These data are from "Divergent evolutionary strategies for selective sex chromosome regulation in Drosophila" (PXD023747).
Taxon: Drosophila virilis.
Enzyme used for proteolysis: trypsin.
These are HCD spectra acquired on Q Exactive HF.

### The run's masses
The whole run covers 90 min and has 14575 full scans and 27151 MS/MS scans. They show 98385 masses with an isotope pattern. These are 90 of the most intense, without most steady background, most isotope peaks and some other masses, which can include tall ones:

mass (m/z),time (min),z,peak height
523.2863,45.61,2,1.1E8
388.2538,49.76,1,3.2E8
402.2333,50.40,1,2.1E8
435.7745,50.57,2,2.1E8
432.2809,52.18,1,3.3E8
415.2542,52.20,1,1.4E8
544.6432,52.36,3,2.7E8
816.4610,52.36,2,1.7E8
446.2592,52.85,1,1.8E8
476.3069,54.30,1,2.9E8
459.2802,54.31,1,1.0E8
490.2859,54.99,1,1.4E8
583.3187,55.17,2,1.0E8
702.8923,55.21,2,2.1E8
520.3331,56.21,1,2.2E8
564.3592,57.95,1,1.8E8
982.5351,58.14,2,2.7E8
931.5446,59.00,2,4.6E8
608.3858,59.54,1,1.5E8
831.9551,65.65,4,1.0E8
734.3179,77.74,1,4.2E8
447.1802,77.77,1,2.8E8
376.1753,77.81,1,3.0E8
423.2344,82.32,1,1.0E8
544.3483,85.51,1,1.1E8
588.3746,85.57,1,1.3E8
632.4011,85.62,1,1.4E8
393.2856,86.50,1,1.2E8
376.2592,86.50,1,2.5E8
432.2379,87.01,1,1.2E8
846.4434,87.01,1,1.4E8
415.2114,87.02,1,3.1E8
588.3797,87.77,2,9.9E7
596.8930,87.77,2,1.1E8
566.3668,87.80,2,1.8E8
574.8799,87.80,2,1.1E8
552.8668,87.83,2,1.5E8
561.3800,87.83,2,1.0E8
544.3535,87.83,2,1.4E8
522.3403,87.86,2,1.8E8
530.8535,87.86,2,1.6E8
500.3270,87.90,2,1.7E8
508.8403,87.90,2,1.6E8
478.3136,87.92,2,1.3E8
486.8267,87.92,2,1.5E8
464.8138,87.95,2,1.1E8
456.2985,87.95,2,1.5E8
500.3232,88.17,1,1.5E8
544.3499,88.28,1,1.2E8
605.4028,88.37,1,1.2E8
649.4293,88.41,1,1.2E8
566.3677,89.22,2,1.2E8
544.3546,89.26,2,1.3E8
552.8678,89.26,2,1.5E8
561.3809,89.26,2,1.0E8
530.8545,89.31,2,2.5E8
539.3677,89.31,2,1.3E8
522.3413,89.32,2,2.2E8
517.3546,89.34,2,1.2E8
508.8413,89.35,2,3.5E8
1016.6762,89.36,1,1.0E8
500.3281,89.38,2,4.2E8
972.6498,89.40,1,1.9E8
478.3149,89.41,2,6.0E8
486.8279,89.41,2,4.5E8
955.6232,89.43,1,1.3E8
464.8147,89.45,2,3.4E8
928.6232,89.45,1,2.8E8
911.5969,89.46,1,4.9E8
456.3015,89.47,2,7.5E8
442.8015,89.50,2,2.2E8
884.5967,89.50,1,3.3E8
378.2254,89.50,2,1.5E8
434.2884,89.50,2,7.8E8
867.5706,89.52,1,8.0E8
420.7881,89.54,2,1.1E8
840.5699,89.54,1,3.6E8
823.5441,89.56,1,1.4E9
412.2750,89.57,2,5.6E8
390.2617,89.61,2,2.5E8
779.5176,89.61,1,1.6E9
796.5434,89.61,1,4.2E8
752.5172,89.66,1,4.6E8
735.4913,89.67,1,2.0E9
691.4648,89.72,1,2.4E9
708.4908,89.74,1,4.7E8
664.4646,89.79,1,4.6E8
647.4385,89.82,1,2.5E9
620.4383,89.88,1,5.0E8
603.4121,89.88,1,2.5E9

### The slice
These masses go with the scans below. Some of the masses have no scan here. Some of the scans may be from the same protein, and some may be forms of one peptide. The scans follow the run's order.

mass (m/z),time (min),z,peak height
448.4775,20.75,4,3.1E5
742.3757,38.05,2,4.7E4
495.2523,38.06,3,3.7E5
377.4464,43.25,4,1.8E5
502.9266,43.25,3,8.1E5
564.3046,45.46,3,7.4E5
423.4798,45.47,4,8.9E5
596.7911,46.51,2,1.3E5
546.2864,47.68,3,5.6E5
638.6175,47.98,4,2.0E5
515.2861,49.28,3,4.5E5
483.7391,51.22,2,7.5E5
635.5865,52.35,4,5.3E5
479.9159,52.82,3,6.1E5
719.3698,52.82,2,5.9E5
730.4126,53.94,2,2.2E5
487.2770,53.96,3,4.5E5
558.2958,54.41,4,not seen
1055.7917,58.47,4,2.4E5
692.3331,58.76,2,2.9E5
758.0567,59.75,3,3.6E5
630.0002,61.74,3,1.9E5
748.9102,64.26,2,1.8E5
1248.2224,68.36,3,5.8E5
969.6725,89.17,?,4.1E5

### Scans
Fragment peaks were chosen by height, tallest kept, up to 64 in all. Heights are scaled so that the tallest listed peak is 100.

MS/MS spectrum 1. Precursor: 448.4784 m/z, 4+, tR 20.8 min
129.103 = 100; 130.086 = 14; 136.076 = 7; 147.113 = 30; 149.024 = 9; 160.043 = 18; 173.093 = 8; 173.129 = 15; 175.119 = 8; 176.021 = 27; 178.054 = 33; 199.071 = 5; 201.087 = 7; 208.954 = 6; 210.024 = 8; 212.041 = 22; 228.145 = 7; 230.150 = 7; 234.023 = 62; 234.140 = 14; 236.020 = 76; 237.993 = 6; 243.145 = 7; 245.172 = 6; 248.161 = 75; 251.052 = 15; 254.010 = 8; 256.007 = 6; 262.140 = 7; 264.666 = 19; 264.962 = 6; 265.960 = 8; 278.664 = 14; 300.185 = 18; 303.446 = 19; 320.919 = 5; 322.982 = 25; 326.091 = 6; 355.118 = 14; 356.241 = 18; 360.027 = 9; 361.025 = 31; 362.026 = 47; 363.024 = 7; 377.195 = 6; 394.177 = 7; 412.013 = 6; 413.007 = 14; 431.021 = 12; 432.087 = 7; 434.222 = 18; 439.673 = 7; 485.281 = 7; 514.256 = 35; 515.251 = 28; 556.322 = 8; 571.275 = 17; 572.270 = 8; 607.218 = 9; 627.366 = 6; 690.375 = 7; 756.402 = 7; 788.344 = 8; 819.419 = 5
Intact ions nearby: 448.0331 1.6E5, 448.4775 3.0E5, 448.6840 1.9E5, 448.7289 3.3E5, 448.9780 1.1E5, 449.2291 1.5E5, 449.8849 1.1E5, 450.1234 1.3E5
Possible identities: not identified

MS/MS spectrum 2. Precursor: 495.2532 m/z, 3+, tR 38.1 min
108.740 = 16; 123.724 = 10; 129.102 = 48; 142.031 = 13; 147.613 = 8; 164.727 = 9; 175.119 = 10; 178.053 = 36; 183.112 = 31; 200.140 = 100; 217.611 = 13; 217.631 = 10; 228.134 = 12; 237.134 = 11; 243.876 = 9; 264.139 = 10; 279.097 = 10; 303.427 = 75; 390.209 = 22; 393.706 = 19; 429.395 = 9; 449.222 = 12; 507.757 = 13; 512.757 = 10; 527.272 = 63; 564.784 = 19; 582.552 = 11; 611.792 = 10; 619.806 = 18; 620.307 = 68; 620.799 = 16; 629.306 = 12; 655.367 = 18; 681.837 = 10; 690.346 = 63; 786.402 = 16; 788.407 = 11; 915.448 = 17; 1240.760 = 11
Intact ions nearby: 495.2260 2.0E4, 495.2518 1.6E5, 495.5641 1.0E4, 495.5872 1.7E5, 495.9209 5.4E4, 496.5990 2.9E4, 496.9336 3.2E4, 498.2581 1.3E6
Possible identities: {"NLQNVEMKHQSR": "high"}
Protein: Guanylate kinase-associated protein mars (Dvir\GJ19758, B4MCM0)
Assignments:
175.119 y1
200.140 a2
228.134 b2
264.139 y4++
390.209 y3
393.706 y6++
449.222 y7-H2O++
507.757 y8++
527.272 y4
564.784 y9++
611.792 b10++
619.806 y10-H2O++
620.307 y10-NH3++
655.367 y5
786.402 y6
915.448 y7

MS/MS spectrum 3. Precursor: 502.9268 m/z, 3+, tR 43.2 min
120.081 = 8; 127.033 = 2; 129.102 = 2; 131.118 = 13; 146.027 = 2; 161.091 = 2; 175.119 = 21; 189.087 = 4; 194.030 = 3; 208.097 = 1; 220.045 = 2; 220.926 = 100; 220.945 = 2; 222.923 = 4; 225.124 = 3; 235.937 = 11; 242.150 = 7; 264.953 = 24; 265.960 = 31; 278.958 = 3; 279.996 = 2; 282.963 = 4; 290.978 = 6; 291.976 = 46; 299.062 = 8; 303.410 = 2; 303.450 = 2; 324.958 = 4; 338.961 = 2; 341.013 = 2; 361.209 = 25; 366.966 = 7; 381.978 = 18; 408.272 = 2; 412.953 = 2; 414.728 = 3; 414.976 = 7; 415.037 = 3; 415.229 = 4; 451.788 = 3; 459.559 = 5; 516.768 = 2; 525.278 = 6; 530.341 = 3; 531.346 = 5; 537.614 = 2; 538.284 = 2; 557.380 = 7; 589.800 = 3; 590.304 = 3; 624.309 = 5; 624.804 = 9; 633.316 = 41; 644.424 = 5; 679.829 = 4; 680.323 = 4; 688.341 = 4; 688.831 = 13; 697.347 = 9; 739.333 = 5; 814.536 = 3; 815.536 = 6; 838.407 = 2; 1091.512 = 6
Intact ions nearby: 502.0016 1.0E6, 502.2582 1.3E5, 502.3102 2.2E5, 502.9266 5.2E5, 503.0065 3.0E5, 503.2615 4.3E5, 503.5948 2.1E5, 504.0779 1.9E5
Possible identities: {"LQSENVDKRFDR": "high"}
Protein: Guanylate kinase-associated protein mars (Dvir\GJ19758, B4MCM0)
Assignments:
120.081 immonium F
175.119 y1
225.124 b2-NH3
242.150 b2
361.209 y5++
516.768 y8-NH3++
525.278 y8++
589.800 y9++
590.304 y9++ isotope
624.309 y10-H2O++
624.804 y10-NH3++
633.316 y10++
688.341 y11-H2O++
688.831 y11-NH3++
697.347 y11++

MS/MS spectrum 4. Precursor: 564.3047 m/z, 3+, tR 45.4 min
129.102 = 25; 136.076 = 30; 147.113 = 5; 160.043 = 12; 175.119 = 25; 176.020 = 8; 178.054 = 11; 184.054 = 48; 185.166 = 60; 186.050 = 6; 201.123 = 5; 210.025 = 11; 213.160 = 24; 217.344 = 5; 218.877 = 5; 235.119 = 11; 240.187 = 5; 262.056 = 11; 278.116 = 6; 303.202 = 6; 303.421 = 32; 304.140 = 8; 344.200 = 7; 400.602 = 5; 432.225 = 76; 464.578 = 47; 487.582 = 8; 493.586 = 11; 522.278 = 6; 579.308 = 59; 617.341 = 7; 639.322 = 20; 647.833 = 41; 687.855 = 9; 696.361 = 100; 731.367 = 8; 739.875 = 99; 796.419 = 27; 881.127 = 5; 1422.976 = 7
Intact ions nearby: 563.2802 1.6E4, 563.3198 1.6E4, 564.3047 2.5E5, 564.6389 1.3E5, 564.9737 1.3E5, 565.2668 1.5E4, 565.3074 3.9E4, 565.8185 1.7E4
Possible identities: {"VLSPHNNIEINRER": "high"}
Protein: Guanylate kinase-associated protein mars (Dvir\GJ19758, B4MCM0)
Assignments:
175.119 y1
185.166 a2
201.123 internal LS
213.160 b2
235.119 internal PH
344.200 y5++
464.578 y11+++
493.586 y12+++
522.278 y8++
579.308 y9++
639.322 y10-NH3++
647.833 y10++
687.855 y11-NH3++
696.361 y11++
731.367 y12-NH3++
739.875 y12++
796.419 y13++

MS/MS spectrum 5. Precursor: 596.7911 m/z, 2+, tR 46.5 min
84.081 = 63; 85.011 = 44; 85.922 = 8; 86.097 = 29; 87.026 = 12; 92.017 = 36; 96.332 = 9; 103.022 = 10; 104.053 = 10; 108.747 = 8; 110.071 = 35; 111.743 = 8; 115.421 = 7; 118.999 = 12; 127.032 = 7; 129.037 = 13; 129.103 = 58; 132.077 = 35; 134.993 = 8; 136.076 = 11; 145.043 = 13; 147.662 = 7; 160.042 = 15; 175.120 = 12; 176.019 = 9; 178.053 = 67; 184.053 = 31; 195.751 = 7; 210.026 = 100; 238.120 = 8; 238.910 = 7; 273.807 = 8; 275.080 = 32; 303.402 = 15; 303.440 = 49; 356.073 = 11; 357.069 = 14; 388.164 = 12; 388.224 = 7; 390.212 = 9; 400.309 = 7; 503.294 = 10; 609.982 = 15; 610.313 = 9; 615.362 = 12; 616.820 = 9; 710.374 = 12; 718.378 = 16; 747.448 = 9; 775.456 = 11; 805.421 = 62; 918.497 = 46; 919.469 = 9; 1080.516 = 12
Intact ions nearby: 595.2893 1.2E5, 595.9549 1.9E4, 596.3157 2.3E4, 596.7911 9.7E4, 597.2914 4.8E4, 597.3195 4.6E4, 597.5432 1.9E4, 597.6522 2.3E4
Possible identities: {"NC[+57.0215]LSSQLSQR": "high"}
Protein: Guanylate kinase-associated protein mars (Dvir\GJ19758, B4MCM0)
Assignments:
86.097 immonium L/I
175.120 y1
275.080 b2
388.164 b3
390.212 y3
503.294 y4
718.378 y6
805.421 y7
918.497 y8

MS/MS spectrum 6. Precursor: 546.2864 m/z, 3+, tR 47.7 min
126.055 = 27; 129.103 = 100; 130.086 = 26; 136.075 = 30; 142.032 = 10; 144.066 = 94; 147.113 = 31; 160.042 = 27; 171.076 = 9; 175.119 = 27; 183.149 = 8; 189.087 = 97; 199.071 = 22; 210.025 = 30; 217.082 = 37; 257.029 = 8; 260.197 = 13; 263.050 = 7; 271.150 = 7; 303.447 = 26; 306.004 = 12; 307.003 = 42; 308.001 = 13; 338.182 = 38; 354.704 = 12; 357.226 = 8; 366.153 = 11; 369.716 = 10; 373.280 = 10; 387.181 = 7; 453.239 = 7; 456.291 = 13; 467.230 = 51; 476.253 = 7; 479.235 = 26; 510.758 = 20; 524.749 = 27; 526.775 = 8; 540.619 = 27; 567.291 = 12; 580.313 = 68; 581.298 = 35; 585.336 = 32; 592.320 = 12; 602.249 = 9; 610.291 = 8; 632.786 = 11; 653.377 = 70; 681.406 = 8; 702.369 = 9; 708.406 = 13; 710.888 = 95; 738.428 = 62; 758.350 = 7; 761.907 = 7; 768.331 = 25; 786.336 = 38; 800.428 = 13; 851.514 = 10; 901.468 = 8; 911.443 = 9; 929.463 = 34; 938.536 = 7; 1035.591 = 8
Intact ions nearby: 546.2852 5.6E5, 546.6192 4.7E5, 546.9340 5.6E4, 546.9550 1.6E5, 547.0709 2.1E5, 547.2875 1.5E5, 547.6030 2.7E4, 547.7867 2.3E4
Possible identities: {"DTDNRPSIGGNHLLK": "high"}
Protein: Guanylate kinase-associated protein mars (Dvir\GJ19758, B4MCM0)
Assignments:
129.103 y1-H2O
130.086 y1-NH3
147.113 y1
189.087 a2
199.071 b2-H2O
217.082 b2
260.197 y2
366.153 internal GGNH
369.716 y7++
373.280 y3
602.249 b5
632.786 b12++
653.377 y12++
681.406 y6
702.369 y13-NH3++
710.888 y13++
738.428 y7
768.331 b7-H2O
786.336 b7
851.514 y8
938.536 y9
1035.591 y10

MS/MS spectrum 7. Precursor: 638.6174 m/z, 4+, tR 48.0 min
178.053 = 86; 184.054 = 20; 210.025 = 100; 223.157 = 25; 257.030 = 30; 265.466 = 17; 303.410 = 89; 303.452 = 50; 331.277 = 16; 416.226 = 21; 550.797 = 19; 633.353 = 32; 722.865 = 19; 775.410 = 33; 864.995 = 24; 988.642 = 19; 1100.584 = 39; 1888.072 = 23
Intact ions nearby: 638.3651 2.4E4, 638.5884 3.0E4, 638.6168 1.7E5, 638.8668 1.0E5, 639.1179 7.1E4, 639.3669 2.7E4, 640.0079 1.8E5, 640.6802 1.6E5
Possible identities: {"AKHIPFQVATTKKPSSPVASTAGVK with an M+1 precursor": "low"}
Protein: Guanylate kinase-associated protein mars (Dvir\GJ19758, B4MCM0), if the peptide is right
Assignments:
550.797 y12++
633.353 y7
864.995 y18++
1100.584 y12

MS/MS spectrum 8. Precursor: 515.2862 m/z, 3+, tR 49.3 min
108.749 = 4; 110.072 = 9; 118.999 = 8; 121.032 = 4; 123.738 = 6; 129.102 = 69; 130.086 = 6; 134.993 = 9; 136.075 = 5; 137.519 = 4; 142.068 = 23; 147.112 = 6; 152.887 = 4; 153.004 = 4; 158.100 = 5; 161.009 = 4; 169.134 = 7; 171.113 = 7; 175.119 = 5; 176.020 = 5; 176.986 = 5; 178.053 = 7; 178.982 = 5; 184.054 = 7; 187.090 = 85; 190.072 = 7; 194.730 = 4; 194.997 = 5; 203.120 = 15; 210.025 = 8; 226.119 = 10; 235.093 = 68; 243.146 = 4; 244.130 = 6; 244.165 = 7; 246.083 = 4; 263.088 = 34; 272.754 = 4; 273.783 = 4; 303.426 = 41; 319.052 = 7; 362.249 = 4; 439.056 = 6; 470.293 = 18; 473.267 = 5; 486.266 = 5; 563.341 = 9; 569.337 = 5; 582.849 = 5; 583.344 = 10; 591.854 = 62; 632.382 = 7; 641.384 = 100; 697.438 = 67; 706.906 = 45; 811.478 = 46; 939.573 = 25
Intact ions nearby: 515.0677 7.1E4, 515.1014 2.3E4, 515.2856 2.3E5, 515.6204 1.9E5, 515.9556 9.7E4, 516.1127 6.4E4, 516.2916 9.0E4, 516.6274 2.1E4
Possible identities: {"MMVGSVKNPLRSPK": "high"}
Protein: Guanylate kinase-associated protein mars (Dvir\GJ19758, B4MCM0)
Assignments:
129.102 y1-H2O
130.086 y1-NH3
147.112 y1
226.119 internal VGS-H2O
235.093 a2
243.146 internal KN
244.130 internal VGS
244.165 y2
263.088 b2
470.293 y8++
563.341 y10++
582.849 y11-H2O++
583.344 y11-NH3++
591.854 y11++
632.382 y12-H2O++
641.384 y12++
697.438 y6
706.906 y13++
811.478 y7
939.573 y8

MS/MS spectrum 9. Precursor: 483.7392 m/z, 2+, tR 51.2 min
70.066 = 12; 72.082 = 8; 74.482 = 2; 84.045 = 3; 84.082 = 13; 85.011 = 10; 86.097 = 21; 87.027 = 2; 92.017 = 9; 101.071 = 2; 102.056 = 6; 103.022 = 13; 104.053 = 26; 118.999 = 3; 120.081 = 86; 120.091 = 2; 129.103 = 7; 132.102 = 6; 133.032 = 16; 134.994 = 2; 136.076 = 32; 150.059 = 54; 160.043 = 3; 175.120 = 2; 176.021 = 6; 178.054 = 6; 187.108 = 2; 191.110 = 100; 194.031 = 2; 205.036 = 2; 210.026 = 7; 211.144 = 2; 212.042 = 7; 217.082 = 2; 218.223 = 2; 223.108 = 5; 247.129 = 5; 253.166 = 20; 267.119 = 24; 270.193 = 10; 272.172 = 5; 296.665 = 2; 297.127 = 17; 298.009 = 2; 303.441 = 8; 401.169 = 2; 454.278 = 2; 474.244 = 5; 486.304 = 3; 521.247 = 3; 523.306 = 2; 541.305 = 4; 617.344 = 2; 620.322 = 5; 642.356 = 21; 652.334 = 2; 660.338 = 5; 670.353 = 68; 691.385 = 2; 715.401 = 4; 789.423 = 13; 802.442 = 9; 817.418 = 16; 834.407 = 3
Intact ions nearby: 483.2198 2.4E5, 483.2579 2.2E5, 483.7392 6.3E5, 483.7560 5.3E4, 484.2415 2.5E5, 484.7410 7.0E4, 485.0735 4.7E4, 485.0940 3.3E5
Possible identities: {"LRPSSEFM": "high"}
Protein: Guanylate kinase-associated protein mars (Dvir\GJ19758, B4MCM0)
Assignments:
70.066 immonium P
84.045 immonium E-H2O
86.097 immonium L/I
102.056 immonium E
104.053 immonium M
120.081 immonium F
150.059 y1
217.082 internal SE
253.166 b2-NH3
270.193 b2
297.127 y2
401.169 internal PSSE
454.278 b4
541.305 b5
642.356 a6
652.334 b6-H2O
670.353 b6
789.423 a7
817.418 b7

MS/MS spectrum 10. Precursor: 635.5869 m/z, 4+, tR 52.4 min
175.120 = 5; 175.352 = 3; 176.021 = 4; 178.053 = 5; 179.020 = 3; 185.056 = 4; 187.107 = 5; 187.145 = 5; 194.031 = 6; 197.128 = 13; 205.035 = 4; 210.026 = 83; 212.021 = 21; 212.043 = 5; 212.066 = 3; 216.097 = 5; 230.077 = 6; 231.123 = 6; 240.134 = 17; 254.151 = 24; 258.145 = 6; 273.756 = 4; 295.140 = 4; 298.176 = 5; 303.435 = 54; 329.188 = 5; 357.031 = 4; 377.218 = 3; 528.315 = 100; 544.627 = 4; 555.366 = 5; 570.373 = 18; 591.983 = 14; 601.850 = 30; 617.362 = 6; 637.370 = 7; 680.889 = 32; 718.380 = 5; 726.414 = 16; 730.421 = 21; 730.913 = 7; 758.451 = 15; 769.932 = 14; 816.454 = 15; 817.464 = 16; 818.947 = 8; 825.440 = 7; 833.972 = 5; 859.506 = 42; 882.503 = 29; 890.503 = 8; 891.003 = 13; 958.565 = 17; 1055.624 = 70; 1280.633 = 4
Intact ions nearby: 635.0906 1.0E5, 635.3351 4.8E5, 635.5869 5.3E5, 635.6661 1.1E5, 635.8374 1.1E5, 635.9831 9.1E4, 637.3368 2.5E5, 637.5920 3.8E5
Possible identities: {"DNSNNTLIQSPSEKKPETPVALR with an M+1 precursor": "fairly high"}
Protein: Guanylate kinase-associated protein mars (Dvir\GJ19758, B4MCM0)
Assignments:
175.120 y1
212.066 b2-H2O
230.077 b2
555.366 y5
726.414 y13++
769.932 y14++
825.440 y15-NH3++
833.972 y15++
882.503 y8
890.503 y16++
891.003 y16++ isotope

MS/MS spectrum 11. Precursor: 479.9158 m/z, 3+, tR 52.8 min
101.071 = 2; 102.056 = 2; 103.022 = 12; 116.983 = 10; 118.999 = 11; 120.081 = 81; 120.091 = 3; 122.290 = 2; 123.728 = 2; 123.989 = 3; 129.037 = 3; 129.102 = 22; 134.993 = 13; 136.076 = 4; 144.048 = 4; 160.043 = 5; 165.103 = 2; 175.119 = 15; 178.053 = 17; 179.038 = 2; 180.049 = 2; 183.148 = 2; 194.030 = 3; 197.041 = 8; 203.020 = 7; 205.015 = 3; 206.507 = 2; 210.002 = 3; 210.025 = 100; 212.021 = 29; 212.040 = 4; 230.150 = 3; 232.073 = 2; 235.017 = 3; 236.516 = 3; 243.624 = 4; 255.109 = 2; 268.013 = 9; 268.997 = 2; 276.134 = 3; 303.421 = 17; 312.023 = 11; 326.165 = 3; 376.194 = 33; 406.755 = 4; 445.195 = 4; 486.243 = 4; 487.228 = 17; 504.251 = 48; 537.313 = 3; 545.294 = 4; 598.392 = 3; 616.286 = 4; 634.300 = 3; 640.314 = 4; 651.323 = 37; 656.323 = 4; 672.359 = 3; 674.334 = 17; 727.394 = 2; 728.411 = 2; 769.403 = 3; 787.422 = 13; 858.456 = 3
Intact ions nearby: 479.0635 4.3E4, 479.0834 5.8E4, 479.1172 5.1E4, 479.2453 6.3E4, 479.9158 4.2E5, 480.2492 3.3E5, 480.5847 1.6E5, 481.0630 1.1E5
Possible identities: {"TKLSDELFQSNR": "high"}
Protein: Guanylate kinase-associated protein mars (Dvir\GJ19758, B4MCM0)
Assignments:
101.071 immonium Q
102.056 immonium E
120.081 immonium F
175.119 y1
230.150 b2
243.624 y4-H2O++
276.134 internal FQ
326.165 y5++
376.194 y3
445.195 internal LSDE
486.243 y4-H2O
487.228 y4-NH3
504.251 y4
545.294 b5
634.300 y5-NH3
651.323 y5
656.323 b6-H2O
674.334 b6
769.403 b7-H2O
787.422 b7

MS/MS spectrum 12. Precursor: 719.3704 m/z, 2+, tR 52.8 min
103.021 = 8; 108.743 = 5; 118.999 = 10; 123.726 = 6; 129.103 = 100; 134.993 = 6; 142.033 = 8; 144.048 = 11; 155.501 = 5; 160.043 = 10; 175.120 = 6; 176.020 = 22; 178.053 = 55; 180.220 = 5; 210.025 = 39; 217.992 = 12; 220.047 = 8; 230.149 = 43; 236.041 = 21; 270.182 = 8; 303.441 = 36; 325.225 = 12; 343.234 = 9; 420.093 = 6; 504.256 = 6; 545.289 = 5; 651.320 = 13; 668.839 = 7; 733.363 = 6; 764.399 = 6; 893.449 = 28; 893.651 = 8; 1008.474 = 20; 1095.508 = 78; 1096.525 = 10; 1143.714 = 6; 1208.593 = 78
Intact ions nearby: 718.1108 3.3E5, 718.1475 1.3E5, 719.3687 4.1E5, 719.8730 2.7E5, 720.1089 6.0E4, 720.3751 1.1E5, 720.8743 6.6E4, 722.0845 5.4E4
Same neutral mass as scan 11, at another charge and at about the same time. Shared peaks include that scan's b2, b5, y1, y4 and y5.
Possible identities: {"TKLSDELFQSNR": "high"}
Protein: Guanylate kinase-associated protein mars (Dvir\GJ19758, B4MCM0)
Assignments:
175.120 y1
230.149 b2
325.225 b3-H2O
343.234 b3
504.256 y4
545.289 b5
651.320 y5
668.839 y11++
764.399 y6
893.449 y7
1008.474 y8
1095.508 y9
1208.593 y10

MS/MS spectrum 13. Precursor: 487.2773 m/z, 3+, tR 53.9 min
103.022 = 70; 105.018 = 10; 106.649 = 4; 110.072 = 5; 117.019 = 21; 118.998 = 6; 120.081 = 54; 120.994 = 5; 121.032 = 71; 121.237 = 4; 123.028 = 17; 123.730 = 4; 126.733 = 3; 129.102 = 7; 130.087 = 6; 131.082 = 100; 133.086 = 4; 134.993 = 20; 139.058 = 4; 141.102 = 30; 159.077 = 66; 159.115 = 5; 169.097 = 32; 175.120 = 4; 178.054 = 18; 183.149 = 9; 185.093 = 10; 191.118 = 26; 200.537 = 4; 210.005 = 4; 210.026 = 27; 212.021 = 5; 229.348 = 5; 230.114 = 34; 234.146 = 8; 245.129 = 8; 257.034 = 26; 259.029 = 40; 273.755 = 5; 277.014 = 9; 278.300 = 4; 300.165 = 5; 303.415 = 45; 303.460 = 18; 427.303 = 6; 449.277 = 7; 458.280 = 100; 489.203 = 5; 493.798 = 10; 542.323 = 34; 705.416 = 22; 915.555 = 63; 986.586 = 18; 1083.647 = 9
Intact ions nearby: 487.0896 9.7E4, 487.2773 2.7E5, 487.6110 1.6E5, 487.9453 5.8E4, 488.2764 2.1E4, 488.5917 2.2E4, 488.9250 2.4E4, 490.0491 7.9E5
Possible identities: {"SAAFPAPIEKTISK": "high"}
Assignments:
120.081 immonium F
129.102 y1-H2O
130.087 y1-NH3
131.082 a2
141.102 internal PA-CO
159.077 b2
169.097 internal PA
230.114 b3
234.146 y2
245.129 internal FP
449.277 y8-H2O++
458.280 y8++
493.798 y9++
542.323 y10++
705.416 y6
915.555 y8
986.586 y9
1083.647 y10

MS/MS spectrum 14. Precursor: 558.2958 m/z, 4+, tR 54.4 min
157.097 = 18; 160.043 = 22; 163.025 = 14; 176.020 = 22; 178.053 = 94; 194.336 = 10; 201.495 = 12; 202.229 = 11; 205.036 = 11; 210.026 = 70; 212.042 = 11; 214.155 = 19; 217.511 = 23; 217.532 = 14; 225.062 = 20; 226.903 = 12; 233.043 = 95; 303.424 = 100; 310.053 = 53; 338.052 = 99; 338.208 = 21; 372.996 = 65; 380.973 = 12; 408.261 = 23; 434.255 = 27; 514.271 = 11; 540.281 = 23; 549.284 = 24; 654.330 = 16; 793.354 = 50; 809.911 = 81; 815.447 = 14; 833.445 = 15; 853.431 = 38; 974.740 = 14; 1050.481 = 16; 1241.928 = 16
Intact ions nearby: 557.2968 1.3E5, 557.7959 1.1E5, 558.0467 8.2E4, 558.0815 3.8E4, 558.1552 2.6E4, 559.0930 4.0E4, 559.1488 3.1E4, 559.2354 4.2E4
Possible identities: {"QLLAPSPTLKESAVEDDMRK with an M+2 precursor": "fairly high"}
Protein: Guanylate kinase-associated protein mars (Dvir\GJ19758, B4MCM0)
Assignments:
214.155 a2
338.208 b3-NH3
408.261 b4-H2O
434.255 y3
540.281 y14+++
549.284 y4
793.354 y6
809.911 y14++
853.431 y15++
1050.481 y9

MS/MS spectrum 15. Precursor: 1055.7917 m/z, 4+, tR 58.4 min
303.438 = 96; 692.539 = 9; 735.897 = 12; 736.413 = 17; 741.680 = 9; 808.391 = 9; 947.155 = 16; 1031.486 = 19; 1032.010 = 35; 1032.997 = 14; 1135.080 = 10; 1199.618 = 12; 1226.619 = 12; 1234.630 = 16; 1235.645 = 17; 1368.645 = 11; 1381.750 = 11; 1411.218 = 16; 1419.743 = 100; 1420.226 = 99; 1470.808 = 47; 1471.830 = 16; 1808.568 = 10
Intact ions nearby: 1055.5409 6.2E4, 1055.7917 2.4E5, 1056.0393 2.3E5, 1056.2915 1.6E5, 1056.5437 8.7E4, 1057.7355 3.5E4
Possible identities: {"TLNNQDLQLNNLPTTAAQNEQENALPANENSVNKITKR with an M+1 precursor": "low"}
Protein: Guanylate kinase-associated protein mars (Dvir\GJ19758, B4MCM0), if the peptide is right
Assignments:
735.897 y13++
1135.080 y20++
1234.630 y22++
1411.218 y26-NH3++
1419.743 y26++
1470.808 y13

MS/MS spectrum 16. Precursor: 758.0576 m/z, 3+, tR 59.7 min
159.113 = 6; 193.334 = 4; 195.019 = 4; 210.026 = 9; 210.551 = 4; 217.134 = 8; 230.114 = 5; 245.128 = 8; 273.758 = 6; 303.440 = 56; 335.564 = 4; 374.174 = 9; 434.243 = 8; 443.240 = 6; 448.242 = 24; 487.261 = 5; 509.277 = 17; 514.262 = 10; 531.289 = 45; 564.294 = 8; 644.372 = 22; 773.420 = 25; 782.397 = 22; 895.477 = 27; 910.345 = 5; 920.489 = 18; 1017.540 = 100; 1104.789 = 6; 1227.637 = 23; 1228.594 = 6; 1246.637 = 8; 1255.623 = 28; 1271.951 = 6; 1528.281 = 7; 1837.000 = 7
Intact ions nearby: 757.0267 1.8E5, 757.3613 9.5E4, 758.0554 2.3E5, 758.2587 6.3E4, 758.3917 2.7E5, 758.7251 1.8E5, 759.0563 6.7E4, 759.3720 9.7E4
Possible identities: {"NATRPQNLMTQPFELPATSR": "high"}
Protein: Guanylate kinase-associated protein mars (Dvir\GJ19758, B4MCM0)
Assignments:
230.114 internal TQ
245.128 y2-NH3
374.174 internal PFE
434.243 y4
443.240 b4
448.242 b8++
487.261 internal PFEL
509.277 y9++
514.262 y5-NH3
531.289 y5
564.294 b10++
644.372 y6
773.420 y7
782.397 b7
895.477 b8
920.489 y8
1017.540 y9
1227.637 a11
1246.637 y11
1255.623 b11

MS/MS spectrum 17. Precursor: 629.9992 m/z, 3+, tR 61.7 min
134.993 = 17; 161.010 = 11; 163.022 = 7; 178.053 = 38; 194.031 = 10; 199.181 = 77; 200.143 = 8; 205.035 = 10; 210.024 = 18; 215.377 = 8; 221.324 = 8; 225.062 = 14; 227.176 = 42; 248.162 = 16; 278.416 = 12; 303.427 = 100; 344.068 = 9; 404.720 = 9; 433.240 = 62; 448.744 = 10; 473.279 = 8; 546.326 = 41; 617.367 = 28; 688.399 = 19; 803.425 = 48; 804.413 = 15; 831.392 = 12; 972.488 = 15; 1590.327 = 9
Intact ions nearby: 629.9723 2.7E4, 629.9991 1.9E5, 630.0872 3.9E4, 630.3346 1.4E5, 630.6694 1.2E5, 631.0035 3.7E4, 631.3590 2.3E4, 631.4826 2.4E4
Possible identities: {"LLENGAKDMIDAAIGQTK": "fairly high"}
Protein: Guanylate kinase-associated protein mars (Dvir\GJ19758, B4MCM0)
Assignments:
199.181 a2
227.176 b2
248.162 y2
433.240 y4
546.326 y5
617.367 y6
688.399 y7
803.425 y8
972.488 b9

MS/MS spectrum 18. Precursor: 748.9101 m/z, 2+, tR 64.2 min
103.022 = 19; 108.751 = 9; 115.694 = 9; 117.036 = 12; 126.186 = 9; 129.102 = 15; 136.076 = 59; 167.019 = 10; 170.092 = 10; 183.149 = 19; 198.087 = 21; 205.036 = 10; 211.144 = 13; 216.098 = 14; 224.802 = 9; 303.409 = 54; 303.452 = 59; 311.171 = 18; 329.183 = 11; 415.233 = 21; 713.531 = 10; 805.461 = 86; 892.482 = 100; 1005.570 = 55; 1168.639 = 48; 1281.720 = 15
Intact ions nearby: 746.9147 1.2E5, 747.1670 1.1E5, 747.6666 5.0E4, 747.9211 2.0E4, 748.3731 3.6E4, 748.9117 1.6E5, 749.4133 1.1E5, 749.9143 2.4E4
Possible identities: {"QSIYLSPFVTVSR": "fairly high"}
Protein: Guanylate kinase-associated protein mars (Dvir\GJ19758, B4MCM0)
Assignments:
136.076 immonium Y
198.087 b2-H2O
216.098 b2
311.171 b3-H2O
329.183 b3
805.461 y7
892.482 y8
1005.570 y9
1168.639 y10
1281.720 y11

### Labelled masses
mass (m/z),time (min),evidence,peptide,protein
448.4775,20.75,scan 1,unassigned,-
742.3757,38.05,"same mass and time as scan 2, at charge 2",NLQNVEMKHQSR,Guanylate kinase-associated protein mars (B4MCM0)
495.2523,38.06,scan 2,NLQNVEMKHQSR,Guanylate kinase-associated protein mars (B4MCM0)
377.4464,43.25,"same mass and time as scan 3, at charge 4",LQSENVDKRFDR,Guanylate kinase-associated protein mars (B4MCM0)
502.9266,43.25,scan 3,LQSENVDKRFDR,Guanylate kinase-associated protein mars (B4MCM0)
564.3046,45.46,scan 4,VLSPHNNIEINRER,Guanylate kinase-associated protein mars (B4MCM0)
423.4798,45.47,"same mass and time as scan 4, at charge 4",VLSPHNNIEINRER,Guanylate kinase-associated protein mars (B4MCM0)
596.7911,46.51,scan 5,NC[+57.0215]LSSQLSQR,Guanylate kinase-associated protein mars (B4MCM0)
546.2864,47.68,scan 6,DTDNRPSIGGNHLLK,Guanylate kinase-associated protein mars (B4MCM0)
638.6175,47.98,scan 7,AKHIPFQVATTKKPSSPVASTAGVK with an M+1 precursor (uncertain),"Guanylate kinase-associated protein mars (B4MCM0), if the peptide is right"
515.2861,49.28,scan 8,MMVGSVKNPLRSPK,Guanylate kinase-associated protein mars (B4MCM0)
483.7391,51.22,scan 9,LRPSSEFM,Guanylate kinase-associated protein mars (B4MCM0)
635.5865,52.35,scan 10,DNSNNTLIQSPSEKKPETPVALR with an M+1 precursor,Guanylate kinase-associated protein mars (B4MCM0)
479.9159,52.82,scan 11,TKLSDELFQSNR,Guanylate kinase-associated protein mars (B4MCM0)
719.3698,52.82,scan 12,TKLSDELFQSNR,Guanylate kinase-associated protein mars (B4MCM0)
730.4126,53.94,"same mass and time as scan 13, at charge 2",SAAFPAPIEKTISK,-
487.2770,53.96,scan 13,SAAFPAPIEKTISK,-
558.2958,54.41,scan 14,QLLAPSPTLKESAVEDDMRK with an M+2 precursor,Guanylate kinase-associated protein mars (B4MCM0)
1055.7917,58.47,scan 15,TLNNQDLQLNNLPTTAAQNEQENALPANENSVNKITKR with an M+1 precursor (uncertain),"Guanylate kinase-associated protein mars (B4MCM0), if the peptide is right"
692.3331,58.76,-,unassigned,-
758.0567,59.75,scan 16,NATRPQNLMTQPFELPATSR,Guanylate kinase-associated protein mars (B4MCM0)
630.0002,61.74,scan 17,LLENGAKDMIDAAIGQTK,Guanylate kinase-associated protein mars (B4MCM0)
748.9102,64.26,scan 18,QSIYLSPFVTVSR,Guanylate kinase-associated protein mars (B4MCM0)
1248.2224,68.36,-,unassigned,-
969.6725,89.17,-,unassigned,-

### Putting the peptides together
- Scans 2, 3, 4, 5, 6, 8, 9, 10, 11, 12, 14, 16, 17 and 18: 13 peptides of Guanylate kinase-associated protein mars (Dvir\GJ19758, B4MCM0). These scans cover residues 5-18, 24-35, 254-267, 287-296, 389-408, 519-530, 569-588, 741-753, 763-785, 823-840, 892-903, 999-1013 and 1132-1139 of its 1139 residues. Scans 7 and 15 may belong here too.